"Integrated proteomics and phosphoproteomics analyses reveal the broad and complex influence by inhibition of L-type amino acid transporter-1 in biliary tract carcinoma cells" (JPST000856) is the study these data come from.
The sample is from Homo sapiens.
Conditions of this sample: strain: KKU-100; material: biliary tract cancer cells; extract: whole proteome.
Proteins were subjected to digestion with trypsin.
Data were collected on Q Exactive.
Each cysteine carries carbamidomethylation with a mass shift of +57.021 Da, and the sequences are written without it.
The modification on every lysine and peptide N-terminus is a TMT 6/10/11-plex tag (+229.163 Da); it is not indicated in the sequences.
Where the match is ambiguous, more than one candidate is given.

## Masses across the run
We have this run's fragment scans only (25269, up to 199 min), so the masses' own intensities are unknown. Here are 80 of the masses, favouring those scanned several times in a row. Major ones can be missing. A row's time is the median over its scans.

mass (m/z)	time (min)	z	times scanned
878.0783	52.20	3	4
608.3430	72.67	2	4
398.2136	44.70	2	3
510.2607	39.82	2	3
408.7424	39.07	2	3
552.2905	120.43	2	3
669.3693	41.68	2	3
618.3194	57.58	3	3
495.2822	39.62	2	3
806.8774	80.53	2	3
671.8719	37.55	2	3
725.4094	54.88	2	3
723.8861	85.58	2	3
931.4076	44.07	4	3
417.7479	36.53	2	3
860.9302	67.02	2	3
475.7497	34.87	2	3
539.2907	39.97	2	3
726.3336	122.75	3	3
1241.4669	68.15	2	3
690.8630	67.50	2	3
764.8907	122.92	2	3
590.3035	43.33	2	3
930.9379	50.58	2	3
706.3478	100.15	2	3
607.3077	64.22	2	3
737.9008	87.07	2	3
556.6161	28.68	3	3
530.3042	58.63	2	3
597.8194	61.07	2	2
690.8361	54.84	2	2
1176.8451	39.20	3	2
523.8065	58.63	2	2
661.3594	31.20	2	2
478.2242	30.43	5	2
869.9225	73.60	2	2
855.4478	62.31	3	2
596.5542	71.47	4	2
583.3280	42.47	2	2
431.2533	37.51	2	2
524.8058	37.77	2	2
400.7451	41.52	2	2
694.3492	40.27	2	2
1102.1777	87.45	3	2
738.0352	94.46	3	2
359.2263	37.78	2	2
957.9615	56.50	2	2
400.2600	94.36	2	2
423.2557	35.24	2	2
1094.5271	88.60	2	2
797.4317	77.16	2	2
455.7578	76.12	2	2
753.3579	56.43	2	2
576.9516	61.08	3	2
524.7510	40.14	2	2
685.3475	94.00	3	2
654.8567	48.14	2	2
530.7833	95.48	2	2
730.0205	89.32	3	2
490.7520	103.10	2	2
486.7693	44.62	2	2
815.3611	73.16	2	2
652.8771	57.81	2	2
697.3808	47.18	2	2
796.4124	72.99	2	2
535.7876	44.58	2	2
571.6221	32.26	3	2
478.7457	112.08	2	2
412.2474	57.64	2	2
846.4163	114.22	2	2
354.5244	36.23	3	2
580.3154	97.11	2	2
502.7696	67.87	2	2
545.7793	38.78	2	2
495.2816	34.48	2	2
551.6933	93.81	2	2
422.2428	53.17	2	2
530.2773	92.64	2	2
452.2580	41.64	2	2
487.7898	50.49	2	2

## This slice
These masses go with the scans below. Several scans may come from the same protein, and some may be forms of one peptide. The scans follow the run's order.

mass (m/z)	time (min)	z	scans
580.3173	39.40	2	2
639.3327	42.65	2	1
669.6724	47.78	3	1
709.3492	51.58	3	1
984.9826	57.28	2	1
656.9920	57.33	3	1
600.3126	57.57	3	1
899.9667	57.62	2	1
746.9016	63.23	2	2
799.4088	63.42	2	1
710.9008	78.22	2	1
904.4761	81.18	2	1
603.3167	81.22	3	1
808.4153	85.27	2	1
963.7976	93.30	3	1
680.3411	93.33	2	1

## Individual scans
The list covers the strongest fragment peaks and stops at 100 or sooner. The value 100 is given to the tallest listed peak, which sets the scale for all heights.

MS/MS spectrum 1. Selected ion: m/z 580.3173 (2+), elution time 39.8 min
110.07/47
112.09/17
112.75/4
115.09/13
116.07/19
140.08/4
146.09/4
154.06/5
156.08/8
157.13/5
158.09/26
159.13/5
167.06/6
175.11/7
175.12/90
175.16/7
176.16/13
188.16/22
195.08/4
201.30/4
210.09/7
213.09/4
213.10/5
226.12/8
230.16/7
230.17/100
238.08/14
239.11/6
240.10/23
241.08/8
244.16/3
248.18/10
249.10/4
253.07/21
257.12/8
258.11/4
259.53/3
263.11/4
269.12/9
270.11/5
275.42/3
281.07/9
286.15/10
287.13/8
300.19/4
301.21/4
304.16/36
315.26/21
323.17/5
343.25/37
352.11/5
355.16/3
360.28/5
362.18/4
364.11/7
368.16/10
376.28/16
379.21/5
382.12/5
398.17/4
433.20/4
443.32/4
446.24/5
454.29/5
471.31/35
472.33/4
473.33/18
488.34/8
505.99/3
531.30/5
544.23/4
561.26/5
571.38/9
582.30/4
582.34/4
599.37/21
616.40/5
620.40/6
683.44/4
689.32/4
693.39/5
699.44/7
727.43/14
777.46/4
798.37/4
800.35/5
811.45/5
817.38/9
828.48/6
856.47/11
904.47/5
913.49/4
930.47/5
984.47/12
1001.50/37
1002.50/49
Top candidate: LQQQEER (confidence 0.99)
From: A-kinase anchor protein 17A (AKAP17A, Q02040)
Assignments: 175.12 = y1, 304.16 = y2, 433.20 = y3, 561.26 = y4, 689.32 = y5, 817.38 = y6, 343.25 = b1, 471.31 = b2, 599.37 = b3, 727.43 = b4, 856.47 = b5, 158.09 = y1-17, 286.15 = y2-18, 287.13 = y2-17, 544.23 = y4-17, 800.35 = y6-17, 454.29 = b2-17, 582.34 = b3-17, 315.26 = a1, 443.32 = a2, 571.38 = a3, 699.44 = a4, 828.48 = a5, 112.09 = Imm-R-17, 230.17 = tag ion

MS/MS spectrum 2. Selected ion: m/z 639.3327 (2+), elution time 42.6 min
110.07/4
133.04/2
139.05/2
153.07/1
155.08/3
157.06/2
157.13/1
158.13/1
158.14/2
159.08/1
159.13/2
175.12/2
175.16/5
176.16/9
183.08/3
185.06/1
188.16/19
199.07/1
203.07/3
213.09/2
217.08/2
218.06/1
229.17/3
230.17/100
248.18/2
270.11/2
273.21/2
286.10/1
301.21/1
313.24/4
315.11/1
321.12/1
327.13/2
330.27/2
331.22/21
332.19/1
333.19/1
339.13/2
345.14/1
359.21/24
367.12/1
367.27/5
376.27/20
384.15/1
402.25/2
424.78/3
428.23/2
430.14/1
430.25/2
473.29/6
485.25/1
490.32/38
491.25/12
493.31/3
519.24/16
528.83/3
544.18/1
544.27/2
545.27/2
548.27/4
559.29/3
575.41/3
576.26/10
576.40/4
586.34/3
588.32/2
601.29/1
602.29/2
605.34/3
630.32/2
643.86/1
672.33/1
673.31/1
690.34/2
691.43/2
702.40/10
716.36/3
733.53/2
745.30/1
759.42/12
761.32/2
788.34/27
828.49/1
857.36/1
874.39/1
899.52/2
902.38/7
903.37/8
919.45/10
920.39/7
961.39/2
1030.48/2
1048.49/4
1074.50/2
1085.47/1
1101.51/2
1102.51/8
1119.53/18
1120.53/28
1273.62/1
Top candidate: ECGPDNK (confidence 0.99)
From: Integrin alpha-3 (ITGA3, P26006)
Assignments: 376.27 = y1, 490.32 = y2, 605.34 = y3, 702.40 = y4, 759.42 = y5, 919.45 = y6, 359.21 = b1, 519.24 = b2, 576.26 = b3, 673.31 = b4, 788.34 = b5, 902.38 = b6, 473.29 = y2-17, 588.32 = y3-17, 331.22 = a1, 491.25 = a2, 548.27 = a3, 874.39 = a6, 630.32 = precursor-18(2+), 270.11 = internal GPD, 315.11 = internal CGP, 327.13 = internal PDN, 384.15 = internal GPDN, 430.14 = internal CGPD, 133.04 = Imm-C(cam), 230.17 = tag ion

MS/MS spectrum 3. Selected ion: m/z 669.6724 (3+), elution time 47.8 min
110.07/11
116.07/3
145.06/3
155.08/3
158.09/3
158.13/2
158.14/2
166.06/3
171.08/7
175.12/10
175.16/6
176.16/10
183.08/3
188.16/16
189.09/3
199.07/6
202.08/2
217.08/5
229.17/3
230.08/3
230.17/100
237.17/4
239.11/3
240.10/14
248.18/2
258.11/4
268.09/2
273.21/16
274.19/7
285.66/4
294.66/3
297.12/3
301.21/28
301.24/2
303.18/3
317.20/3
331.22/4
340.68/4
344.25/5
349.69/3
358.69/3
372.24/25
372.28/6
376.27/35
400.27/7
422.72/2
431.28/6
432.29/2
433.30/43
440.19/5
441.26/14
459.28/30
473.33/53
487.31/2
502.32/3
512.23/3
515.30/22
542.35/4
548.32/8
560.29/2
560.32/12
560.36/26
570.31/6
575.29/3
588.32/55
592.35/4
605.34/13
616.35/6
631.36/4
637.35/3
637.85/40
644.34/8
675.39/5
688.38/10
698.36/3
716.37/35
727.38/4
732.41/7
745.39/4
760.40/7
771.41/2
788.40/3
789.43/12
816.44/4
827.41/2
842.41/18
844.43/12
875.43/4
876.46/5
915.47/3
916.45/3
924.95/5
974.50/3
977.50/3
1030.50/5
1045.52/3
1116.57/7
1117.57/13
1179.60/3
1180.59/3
Top candidate: AASEQQADTSGGDSPK (confidence 0.99)
From: Forkhead box protein K1 (FOXK1, P85037)
Assignments: 376.27 = y1, 473.33 = y2, 237.17 = y2(2+), 560.36 = y3, 675.39 = y4, 732.41 = y5, 789.43 = y6, 876.46 = y7, 977.50 = y8, 301.21 = b1, 372.24 = b2, 459.28 = b3, 588.32 = b4, 716.37 = b5, 844.43 = b6, 915.47 = b7, 1030.50 = b8, 542.35 = y3-18, 771.41 = y6-18, 441.26 = b3-18, 570.31 = b4-18, 698.36 = b5-18, 827.41 = b6-17, 273.21 = a1, 344.25 = a2, 431.28 = a3, 560.32 = a4, 688.38 = a5, 816.44 = a6, 145.06 = internal SG, 171.08 = internal TS-18, 189.09 = internal TS, 199.07 = internal SE-18, 202.08 = internal SGG, 217.08 = internal SE, 230.08 = internal GGD, 240.10 = internal EQ-18, 258.11 = internal EQ, 230.17 = tag ion

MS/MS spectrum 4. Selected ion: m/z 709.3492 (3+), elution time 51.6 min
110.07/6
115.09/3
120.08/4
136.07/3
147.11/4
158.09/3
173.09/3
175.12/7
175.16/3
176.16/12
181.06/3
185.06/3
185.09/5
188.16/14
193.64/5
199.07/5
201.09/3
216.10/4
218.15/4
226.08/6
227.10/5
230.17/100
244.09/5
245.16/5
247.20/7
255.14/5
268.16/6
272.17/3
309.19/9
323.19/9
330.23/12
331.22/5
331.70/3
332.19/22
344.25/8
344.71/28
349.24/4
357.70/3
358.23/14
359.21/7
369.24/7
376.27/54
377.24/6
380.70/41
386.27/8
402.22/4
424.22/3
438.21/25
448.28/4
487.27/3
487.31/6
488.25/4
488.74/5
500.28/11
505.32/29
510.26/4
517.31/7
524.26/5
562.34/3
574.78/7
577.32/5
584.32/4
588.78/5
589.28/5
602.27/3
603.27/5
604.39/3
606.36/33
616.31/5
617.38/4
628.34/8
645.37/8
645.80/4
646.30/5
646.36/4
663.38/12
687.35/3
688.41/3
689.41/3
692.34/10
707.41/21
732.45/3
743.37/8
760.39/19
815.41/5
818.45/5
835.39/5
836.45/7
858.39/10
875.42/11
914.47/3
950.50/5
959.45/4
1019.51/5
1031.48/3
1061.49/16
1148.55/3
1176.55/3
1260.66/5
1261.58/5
Top candidate: RMQN(deam)DTAENETTEK (confidence 0.99)
From: Caldesmon (CALD1, Q05682)
Assignments: 376.27 = y1, 505.32 = y2, 606.36 = y3, 707.41 = y4, 836.45 = y5, 950.50 = y6, 386.27 = b1, 193.64 = b1(2+), 517.31 = b2, 645.37 = b3, 323.19 = b3(2+), 760.39 = b4, 380.70 = b4(2+), 875.42 = b5, 438.21 = b5(2+), 488.74 = b6(2+), 524.26 = b7(2+), 1176.55 = b8, 588.78 = b8(2+), 645.80 = b9(2+), 487.31 = y2-18, 818.45 = y5-18, 500.28 = b2-17, 628.34 = b3-17, 743.37 = b4-17, 858.39 = b5-17, 959.45 = b6-17, 617.38 = a3, 1148.55 = a8, 173.09 = internal TA, 201.09 = internal AE, 216.10 = internal QN(deam)-28, 244.09 = internal QN(deam), 230.17 = tag ion, 589.28 = b8(2+) isotope, 646.30 = b9(2+) isotope

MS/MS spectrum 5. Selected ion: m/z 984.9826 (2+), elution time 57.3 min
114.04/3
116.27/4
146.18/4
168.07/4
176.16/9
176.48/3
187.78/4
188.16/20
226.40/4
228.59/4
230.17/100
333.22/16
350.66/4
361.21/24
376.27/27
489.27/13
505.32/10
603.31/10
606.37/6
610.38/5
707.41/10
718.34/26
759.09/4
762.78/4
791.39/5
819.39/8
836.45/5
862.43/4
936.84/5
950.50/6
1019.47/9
Against scan 4, this peptide measures about 157.08 Da lighter. Recurring here: scan 4's y1, y2, y3, y4, y5 and y6. Shifted by that mass: scan 4's b4 to 603.31 (b3 here), b5 to 718.34 (b4 here), b8 to 1019.47 (b7 here).
Top candidate: MQNDTAENETTEK (confidence 0.99)
From: Caldesmon (CALD1, Q05682)
Assignments: 376.27 = y1, 505.32 = y2, 606.37 = y3, 707.41 = y4, 836.45 = y5, 950.50 = y6, 361.21 = b1, 489.27 = b2, 603.31 = b3, 718.34 = b4, 819.39 = b5, 1019.47 = b7, 333.22 = a1, 791.39 = a5, 230.17 = tag ion

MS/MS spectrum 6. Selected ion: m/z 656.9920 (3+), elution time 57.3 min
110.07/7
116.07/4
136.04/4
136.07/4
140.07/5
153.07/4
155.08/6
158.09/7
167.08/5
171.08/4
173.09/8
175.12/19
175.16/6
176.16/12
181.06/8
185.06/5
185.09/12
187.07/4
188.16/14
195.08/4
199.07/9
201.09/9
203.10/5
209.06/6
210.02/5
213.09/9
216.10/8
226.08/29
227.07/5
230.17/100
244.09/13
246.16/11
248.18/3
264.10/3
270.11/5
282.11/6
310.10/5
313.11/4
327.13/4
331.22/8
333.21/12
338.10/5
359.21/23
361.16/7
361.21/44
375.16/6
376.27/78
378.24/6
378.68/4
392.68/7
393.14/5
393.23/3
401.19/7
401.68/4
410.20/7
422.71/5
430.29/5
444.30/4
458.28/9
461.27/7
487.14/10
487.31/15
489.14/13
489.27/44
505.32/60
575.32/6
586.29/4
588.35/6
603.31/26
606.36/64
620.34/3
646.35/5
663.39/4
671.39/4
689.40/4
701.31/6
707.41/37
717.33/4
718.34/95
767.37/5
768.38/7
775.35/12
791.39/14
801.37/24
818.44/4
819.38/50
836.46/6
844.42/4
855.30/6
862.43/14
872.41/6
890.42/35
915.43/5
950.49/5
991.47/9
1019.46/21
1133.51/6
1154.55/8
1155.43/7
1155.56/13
Same neutral mass as scan 5, in a different charge state and at about the same time. The peaks in common include that scan's b5, b7, y1, y2, y3, y4, y5 and y6.
Top candidate: MQNDTAENETTEK (confidence 0.99)
From: Caldesmon (CALD1, Q05682)
Assignments: 376.27 = y1, 505.32 = y2, 606.36 = y3, 707.41 = y4, 836.46 = y5, 950.49 = y6, 361.21 = b1, 489.27 = b2, 603.31 = b3, 718.34 = b4, 819.38 = b5, 890.42 = b6, 1019.46 = b7, 1133.51 = b8, 487.31 = y2-18, 588.35 = y3-18, 689.40 = y4-18, 818.44 = y5-18, 586.29 = b3-17, 701.31 = b4-17, 801.37 = b5-18, 872.41 = b6-18, 333.21 = a1, 461.27 = a2, 575.32 = a3, 791.39 = a5, 862.43 = a6, 991.47 = a7, 155.08 = internal TA-18, 173.09 = internal TA, 185.09 = internal TT-18, 201.09 = internal AE, 203.10 = internal TT, 216.10 = internal EN-28, 226.08 = internal EN-18, 244.09 = internal EN, 230.17 = tag ion

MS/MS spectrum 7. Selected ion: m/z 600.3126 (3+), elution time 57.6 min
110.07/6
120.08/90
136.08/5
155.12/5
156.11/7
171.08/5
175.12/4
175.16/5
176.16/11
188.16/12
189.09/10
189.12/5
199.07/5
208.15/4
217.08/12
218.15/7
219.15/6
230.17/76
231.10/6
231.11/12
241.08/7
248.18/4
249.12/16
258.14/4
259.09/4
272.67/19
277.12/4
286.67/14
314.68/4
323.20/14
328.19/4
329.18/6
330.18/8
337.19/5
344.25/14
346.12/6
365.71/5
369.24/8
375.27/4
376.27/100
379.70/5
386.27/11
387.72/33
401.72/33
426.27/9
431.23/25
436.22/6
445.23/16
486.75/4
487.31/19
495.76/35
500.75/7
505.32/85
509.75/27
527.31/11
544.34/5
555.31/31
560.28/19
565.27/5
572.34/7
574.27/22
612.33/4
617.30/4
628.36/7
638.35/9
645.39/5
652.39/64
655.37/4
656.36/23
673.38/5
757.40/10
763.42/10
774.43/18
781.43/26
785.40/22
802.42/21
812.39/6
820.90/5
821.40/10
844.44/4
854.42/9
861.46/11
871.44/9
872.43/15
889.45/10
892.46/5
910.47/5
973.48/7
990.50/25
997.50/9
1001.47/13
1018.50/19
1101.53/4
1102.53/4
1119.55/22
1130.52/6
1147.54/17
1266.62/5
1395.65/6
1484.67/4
Top candidate: RGETESEEFEK (confidence 0.99)
From: Caldesmon (CALD1, Q05682)
Assignments: 376.27 = y1, 505.32 = y2, 652.39 = y3, 781.43 = y4, 910.47 = y5, 997.50 = y6, 386.27 = b1, 572.34 = b3, 286.67 = b3(2+), 673.38 = b4, 337.19 = b4(2+), 802.42 = b5, 401.72 = b5(2+), 889.45 = b6, 445.23 = b6(2+), 1018.50 = b7, 509.75 = b7(2+), 1147.54 = b8, 574.27 = b8(2+), 487.31 = y2-18, 763.42 = y4-18, 892.46 = y5-18, 1395.65 = y10-18, 426.27 = b2-17, 555.31 = b3-17, 655.37 = b4-18, 656.36 = b4-17, 328.19 = b4-18(2+), 785.40 = b5-17, 871.44 = b6-18, 872.43 = b6-17, 436.22 = b6-18(2+), 1001.47 = b7-17, 500.75 = b7-18(2+), 1130.52 = b8-17, 565.27 = b8-18(2+), 544.34 = a3, 645.39 = a4, 774.43 = a5, 861.46 = a6, 990.50 = a7, 1119.55 = a8, 189.09 = internal ES-28, 199.07 = internal ES-18, 217.08 = internal ES, 231.10 = internal ET, 241.08 = internal EE-18, 249.12 = internal EF-28, 259.09 = internal EE, 277.12 = internal EF, 346.12 = internal ESE, 120.08 = Imm-F, 230.17 = tag ion

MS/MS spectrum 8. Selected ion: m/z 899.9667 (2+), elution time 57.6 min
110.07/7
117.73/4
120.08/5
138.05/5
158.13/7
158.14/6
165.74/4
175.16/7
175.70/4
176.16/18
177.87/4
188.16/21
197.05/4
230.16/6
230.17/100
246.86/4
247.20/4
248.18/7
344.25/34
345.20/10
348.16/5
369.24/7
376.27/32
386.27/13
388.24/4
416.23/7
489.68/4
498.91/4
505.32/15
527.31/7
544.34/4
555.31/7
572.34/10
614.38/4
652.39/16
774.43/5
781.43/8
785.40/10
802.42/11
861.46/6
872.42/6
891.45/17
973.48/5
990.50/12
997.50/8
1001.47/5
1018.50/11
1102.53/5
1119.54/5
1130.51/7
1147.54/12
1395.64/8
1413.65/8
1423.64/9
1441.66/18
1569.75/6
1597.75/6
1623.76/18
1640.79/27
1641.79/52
Same neutral mass as scan 7, at another charge and at about the same time. The peaks in common include scan 7's b5, b7, b8, y1, y2, y3, y4 and y6.
Top candidate: RGETESEEFEK (confidence 0.99)
From: Caldesmon (CALD1, Q05682)
Assignments: 376.27 = y1, 505.32 = y2, 652.39 = y3, 781.43 = y4, 997.50 = y6, 1413.65 = y10, 386.27 = b1, 572.34 = b3, 802.42 = b5, 1018.50 = b7, 1147.54 = b8, 1423.64 = b10, 1395.64 = y10-18, 555.31 = b3-17, 785.40 = b5-17, 872.42 = b6-17, 1001.47 = b7-17, 1130.51 = b8-17, 544.34 = a3, 774.43 = a5, 990.50 = a7, 1119.54 = a8, 891.45 = precursor-17(2+), 120.08 = Imm-F, 230.17 = tag ion

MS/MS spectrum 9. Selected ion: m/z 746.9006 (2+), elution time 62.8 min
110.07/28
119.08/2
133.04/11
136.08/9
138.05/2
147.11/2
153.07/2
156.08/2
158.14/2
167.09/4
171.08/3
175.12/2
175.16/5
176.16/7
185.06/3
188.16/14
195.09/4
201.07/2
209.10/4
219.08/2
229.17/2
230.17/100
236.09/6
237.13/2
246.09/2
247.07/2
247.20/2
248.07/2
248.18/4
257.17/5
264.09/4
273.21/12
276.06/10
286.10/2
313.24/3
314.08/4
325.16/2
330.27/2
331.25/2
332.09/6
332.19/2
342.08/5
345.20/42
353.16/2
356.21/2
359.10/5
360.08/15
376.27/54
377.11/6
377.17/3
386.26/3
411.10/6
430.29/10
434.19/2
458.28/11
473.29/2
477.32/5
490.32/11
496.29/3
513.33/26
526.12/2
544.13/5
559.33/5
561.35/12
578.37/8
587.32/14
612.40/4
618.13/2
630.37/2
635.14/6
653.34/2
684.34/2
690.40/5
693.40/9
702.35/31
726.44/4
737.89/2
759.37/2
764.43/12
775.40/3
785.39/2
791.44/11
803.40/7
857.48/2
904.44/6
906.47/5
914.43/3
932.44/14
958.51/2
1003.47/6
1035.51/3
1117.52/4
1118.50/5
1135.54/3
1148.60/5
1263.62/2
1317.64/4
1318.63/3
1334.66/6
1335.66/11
Top candidate: DLEDTEANK (confidence 0.99)
From: Structural maintenance of chromosomes protein 3 (SMC3, Q9UQE7)
Assignments: 376.27 = y1, 490.32 = y2, 561.35 = y3, 690.40 = y4, 791.44 = y5, 906.47 = y6, 1035.51 = y7, 1148.60 = y8, 345.20 = b1, 458.28 = b2, 587.32 = b3, 702.35 = b4, 803.40 = b5, 932.44 = b6, 1003.47 = b7, 1117.52 = b8, 473.29 = y2-17, 684.34 = b4-18, 785.39 = b5-18, 914.43 = b6-18, 430.29 = a2, 559.33 = a3, 775.40 = a5, 904.44 = a6, 737.89 = precursor-18(2+), 230.17 = tag ion

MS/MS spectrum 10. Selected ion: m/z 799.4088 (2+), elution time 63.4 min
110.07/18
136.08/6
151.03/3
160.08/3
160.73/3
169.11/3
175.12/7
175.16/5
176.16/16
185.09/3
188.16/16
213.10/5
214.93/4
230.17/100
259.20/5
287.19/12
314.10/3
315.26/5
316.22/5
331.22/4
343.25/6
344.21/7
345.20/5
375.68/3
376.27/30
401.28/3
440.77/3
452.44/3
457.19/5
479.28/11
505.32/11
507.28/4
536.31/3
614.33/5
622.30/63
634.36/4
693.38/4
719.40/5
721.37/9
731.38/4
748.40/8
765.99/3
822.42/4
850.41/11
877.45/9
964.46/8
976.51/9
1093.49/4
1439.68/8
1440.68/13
Top candidate: GGYDVENEEK (confidence 0.99)
From: Proheparin-binding EGF-like growth factor (HBEGF, Q99075)
Assignments: 376.27 = y1, 505.32 = y2, 634.36 = y3, 748.40 = y4, 877.45 = y5, 976.51 = y6, 287.19 = b1, 344.21 = b2, 507.28 = b3, 622.30 = b4, 721.37 = b5, 850.41 = b6, 964.46 = b7, 731.38 = y4-17, 259.20 = a1, 316.22 = a2, 479.28 = a3, 693.38 = a5, 822.42 = a6, 136.08 = Imm-Y, 230.17 = tag ion

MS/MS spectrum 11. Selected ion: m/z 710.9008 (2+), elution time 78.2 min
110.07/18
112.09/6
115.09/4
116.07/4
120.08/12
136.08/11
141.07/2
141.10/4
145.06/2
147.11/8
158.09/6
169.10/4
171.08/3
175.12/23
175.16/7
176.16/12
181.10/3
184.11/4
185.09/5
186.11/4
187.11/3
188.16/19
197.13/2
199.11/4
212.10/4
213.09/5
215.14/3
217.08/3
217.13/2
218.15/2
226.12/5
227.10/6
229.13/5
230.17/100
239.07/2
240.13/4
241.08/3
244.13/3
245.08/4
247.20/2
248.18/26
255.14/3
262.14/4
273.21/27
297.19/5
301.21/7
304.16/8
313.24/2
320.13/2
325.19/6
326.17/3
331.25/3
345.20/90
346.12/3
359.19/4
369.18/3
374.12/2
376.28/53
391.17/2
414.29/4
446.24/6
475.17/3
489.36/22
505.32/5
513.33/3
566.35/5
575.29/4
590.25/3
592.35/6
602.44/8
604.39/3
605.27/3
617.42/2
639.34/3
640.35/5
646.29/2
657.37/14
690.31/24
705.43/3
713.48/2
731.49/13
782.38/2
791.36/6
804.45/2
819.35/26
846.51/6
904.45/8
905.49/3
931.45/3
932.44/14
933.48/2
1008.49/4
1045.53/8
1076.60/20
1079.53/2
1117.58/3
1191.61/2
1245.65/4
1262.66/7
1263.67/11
Top candidate: N(deam)TEDEILK (confidence 0.99)
From: Cell division cycle 5-like protein (CDC5L, Q99459)
Assignments: 376.28 = y1, 489.36 = y2, 602.44 = y3, 731.49 = y4, 846.51 = y5, 1076.60 = y7, 345.20 = b1, 446.24 = b2, 575.29 = b3, 690.31 = b4, 819.35 = b5, 932.44 = b6, 1045.53 = b7, 713.48 = y4-18, 791.36 = a5, 904.45 = a6, 346.12 = internal TED, 374.12 = internal EDE, 475.17 = internal TEDE, 230.17 = tag ion

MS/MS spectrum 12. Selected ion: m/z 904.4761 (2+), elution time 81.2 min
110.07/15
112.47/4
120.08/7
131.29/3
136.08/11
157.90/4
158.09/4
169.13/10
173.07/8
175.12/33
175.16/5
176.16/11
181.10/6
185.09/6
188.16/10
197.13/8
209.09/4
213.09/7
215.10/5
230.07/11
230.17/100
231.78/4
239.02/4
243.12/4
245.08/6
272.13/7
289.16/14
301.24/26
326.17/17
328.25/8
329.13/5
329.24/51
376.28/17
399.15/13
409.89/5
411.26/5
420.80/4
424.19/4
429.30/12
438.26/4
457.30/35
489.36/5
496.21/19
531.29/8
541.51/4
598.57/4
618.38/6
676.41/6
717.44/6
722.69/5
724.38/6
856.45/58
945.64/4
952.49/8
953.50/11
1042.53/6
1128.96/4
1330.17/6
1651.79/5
Top candidate: VQPPDADPVEIENR (confidence 0.99)
From: DNA-directed RNA polymerase III subunit RPC6 (POLR3F, Q9H1D9)
Assignments: 175.12 = y1, 289.16 = y2, 531.29 = y4, 856.45 = y7, 329.24 = b1, 457.30 = b2, 952.49 = b7, 158.09 = y1-17, 272.13 = y2-17, 301.24 = a1, 429.30 = a2, 326.17 = internal PVE, 399.15 = internal PDAD, 496.21 = internal PPDAD, 230.17 = tag ion

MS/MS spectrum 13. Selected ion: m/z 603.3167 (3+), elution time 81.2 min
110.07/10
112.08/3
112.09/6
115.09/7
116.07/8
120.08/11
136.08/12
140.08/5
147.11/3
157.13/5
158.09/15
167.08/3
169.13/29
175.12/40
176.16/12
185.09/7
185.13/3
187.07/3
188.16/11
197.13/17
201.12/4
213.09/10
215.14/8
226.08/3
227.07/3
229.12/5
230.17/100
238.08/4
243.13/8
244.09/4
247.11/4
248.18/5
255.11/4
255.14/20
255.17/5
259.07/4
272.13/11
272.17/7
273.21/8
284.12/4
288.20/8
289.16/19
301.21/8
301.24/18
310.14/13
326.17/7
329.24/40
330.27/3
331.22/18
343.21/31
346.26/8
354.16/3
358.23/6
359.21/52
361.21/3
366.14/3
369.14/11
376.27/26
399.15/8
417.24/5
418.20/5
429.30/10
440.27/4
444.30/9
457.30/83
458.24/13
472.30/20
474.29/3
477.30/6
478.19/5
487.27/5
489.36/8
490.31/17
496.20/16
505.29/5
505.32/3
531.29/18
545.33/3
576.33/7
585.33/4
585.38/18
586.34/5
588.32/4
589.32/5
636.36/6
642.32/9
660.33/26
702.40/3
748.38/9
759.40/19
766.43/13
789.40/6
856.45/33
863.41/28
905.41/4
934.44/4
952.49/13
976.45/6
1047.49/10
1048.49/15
Same neutral mass as scan 12, in a different charge state and at about the same time. Recurring here: scan 12's b1, b2, b7, y1, y2, y4 and y7.
Top candidate: VQPPDADPVEIENR (confidence 0.99)
From: DNA-directed RNA polymerase III subunit RPC6 (POLR3F, Q9H1D9)
Assignments: 175.12 = y1, 289.16 = y2, 418.20 = y3, 531.29 = y4, 660.33 = y5, 759.40 = y6, 856.45 = y7, 329.24 = b1, 457.30 = b2, 766.43 = b5, 952.49 = b7, 158.09 = y1-17, 272.13 = y2-17, 642.32 = y5-18, 440.27 = b2-17, 301.24 = a1, 429.30 = a2, 284.12 = internal PDA, 310.14 = internal PPD, 326.17 = internal PVE, 399.15 = internal PDAD, 496.20 = internal PPDAD, 112.09 = Imm-R-17, 230.17 = tag ion

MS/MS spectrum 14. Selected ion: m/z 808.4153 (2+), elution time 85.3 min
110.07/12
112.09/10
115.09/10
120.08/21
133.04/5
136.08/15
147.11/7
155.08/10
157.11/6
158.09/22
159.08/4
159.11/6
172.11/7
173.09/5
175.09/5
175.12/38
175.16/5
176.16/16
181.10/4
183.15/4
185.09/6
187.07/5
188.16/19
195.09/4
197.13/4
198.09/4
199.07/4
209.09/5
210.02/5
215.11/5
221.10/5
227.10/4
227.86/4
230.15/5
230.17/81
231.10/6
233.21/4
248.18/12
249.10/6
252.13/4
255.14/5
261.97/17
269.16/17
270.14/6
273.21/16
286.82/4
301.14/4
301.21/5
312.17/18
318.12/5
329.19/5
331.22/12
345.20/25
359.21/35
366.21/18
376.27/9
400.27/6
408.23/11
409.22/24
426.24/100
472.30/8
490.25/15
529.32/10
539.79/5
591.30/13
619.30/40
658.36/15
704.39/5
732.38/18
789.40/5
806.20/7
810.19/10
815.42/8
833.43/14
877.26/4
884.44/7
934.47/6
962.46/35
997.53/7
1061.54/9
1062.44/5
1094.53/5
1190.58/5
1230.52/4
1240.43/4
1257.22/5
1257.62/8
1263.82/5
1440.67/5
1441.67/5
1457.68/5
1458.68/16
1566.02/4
Top candidate: EMEITEVEPPGR (confidence 0.99)
From: Bromodomain-containing protein 7 (BRD7, Q9NPI1)
Assignments: 175.12 = y1, 329.19 = y3, 426.24 = y4, 884.44 = y8, 997.53 = y9, 1257.62 = y11, 359.21 = b1, 490.25 = b2, 619.30 = b3, 732.38 = b4, 833.43 = b5, 962.46 = b6, 1061.54 = b7, 1190.58 = b8, 157.11 = y1-18, 158.09 = y1-17, 215.11 = y2-17, 312.17 = y3-17, 408.23 = y4-18, 409.22 = y4-17, 815.42 = b5-18, 331.22 = a1, 591.30 = a3, 704.39 = a4, 934.47 = a6, 155.08 = internal PG, 209.09 = internal EP-18, 227.10 = internal EP, 231.10 = internal TE, 252.13 = internal PPG, 112.09 = Imm-R-17, 230.17 = tag ion

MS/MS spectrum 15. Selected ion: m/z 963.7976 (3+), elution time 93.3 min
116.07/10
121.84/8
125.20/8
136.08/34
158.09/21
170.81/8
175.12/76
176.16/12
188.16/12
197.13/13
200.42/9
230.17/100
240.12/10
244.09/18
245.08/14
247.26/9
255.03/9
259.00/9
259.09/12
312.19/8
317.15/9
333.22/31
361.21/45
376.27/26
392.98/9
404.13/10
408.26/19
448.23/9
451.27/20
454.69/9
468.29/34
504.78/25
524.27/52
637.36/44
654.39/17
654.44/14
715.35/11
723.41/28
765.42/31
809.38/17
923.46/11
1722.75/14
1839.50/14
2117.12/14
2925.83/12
Top candidate: MYLQQDELEEEEDERGPTPPVR (confidence 0.90)
From: Roundabout homolog 1 (ROBO1, Q9Y6N7)
Assignments: 175.12 = y1, 468.29 = y4, 723.41 = y7, 504.78 = y9(2+), 361.21 = b1, 524.27 = b2, 637.36 = b3, 765.42 = b4, 158.09 = y1-17, 451.27 = y4-17, 333.22 = a1, 197.13 = internal PV, 244.09 = internal QD, 245.08 = internal DE, 259.09 = internal EE, 136.08 = Imm-Y, 230.17 = tag ion

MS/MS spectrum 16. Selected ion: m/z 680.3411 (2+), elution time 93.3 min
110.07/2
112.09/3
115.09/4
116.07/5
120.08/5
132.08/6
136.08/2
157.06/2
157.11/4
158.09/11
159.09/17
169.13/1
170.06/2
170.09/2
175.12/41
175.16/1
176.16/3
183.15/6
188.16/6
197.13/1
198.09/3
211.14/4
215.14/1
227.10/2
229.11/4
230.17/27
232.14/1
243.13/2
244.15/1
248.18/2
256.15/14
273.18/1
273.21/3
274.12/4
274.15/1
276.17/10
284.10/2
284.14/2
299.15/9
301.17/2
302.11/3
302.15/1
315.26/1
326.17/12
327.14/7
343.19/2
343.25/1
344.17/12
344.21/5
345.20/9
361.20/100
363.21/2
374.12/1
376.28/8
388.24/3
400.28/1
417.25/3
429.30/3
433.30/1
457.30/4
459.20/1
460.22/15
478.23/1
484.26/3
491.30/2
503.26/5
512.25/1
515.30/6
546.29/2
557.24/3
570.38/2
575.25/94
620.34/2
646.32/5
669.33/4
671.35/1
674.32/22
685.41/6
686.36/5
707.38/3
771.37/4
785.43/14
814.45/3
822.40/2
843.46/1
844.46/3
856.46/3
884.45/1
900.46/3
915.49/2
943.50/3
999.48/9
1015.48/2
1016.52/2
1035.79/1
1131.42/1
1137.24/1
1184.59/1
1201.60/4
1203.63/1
Top candidate: DDDVPLDWR (confidence 0.99)
From: Bifunctional 3'-phosphoadenosine 5'-phosphosulfate synthase 2 (PAPSS2, O95340)
Assignments: 175.12 = y1, 361.20 = y2, 686.36 = y5, 785.43 = y6, 900.46 = y7, 1015.48 = y8, 345.20 = b1, 460.22 = b2, 575.25 = b3, 674.32 = b4, 771.37 = b5, 884.45 = b6, 999.48 = b7, 157.11 = y1-18, 158.09 = y1-17, 343.19 = y2-18, 344.17 = y2-17, 459.20 = y3-17, 669.33 = y5-17, 557.24 = b3-18, 646.32 = a4, 856.46 = a6, 169.13 = internal VP-28, 183.15 = internal PL-28, 197.13 = internal VP, 211.14 = internal PL, 274.12 = internal DW-28, 302.11 = internal DW, 326.17 = internal PLD, 512.25 = internal PLDW, 112.09 = Imm-R-17, 159.09 = Imm-W, 230.17 = tag ion

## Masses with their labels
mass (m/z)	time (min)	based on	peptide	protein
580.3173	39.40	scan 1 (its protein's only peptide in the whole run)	LQQQEER	AKAP17A (rests on one peptide)
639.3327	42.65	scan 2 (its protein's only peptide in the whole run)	ECGPDNK	ITGA3 (rests on one peptide)
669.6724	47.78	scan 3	AASEQQADTSGGDSPK	FOXK1
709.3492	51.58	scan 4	RMQN(deam)DTAENETTEK	CALD1
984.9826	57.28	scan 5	MQNDTAENETTEK	CALD1
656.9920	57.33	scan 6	MQNDTAENETTEK	CALD1
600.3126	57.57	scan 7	RGETESEEFEK	CALD1
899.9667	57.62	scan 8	RGETESEEFEK	CALD1
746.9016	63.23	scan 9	DLEDTEANK	SMC3
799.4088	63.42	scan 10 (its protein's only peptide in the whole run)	GGYDVENEEK	HBEGF (rests on one peptide)
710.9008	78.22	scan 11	N(deam)TEDEILK	CDC5L
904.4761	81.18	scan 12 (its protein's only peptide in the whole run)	VQPPDADPVEIENR	POLR3F (rests on one peptide)
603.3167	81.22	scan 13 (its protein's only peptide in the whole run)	VQPPDADPVEIENR	POLR3F (rests on one peptide)
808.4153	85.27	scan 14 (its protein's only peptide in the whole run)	EMEITEVEPPGR	BRD7 (rests on one peptide)
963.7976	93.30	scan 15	MYLQQDELEEEEDERGPTPPVR	ROBO1
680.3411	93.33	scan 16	DDDVPLDWR	PAPSS2

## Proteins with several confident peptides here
- Scans 4, 5, 6, 7 and 8: 3 peptides of Caldesmon (CALD1, Q05682). These scans cover residues 136-149 and 543-553 of its 793 residues.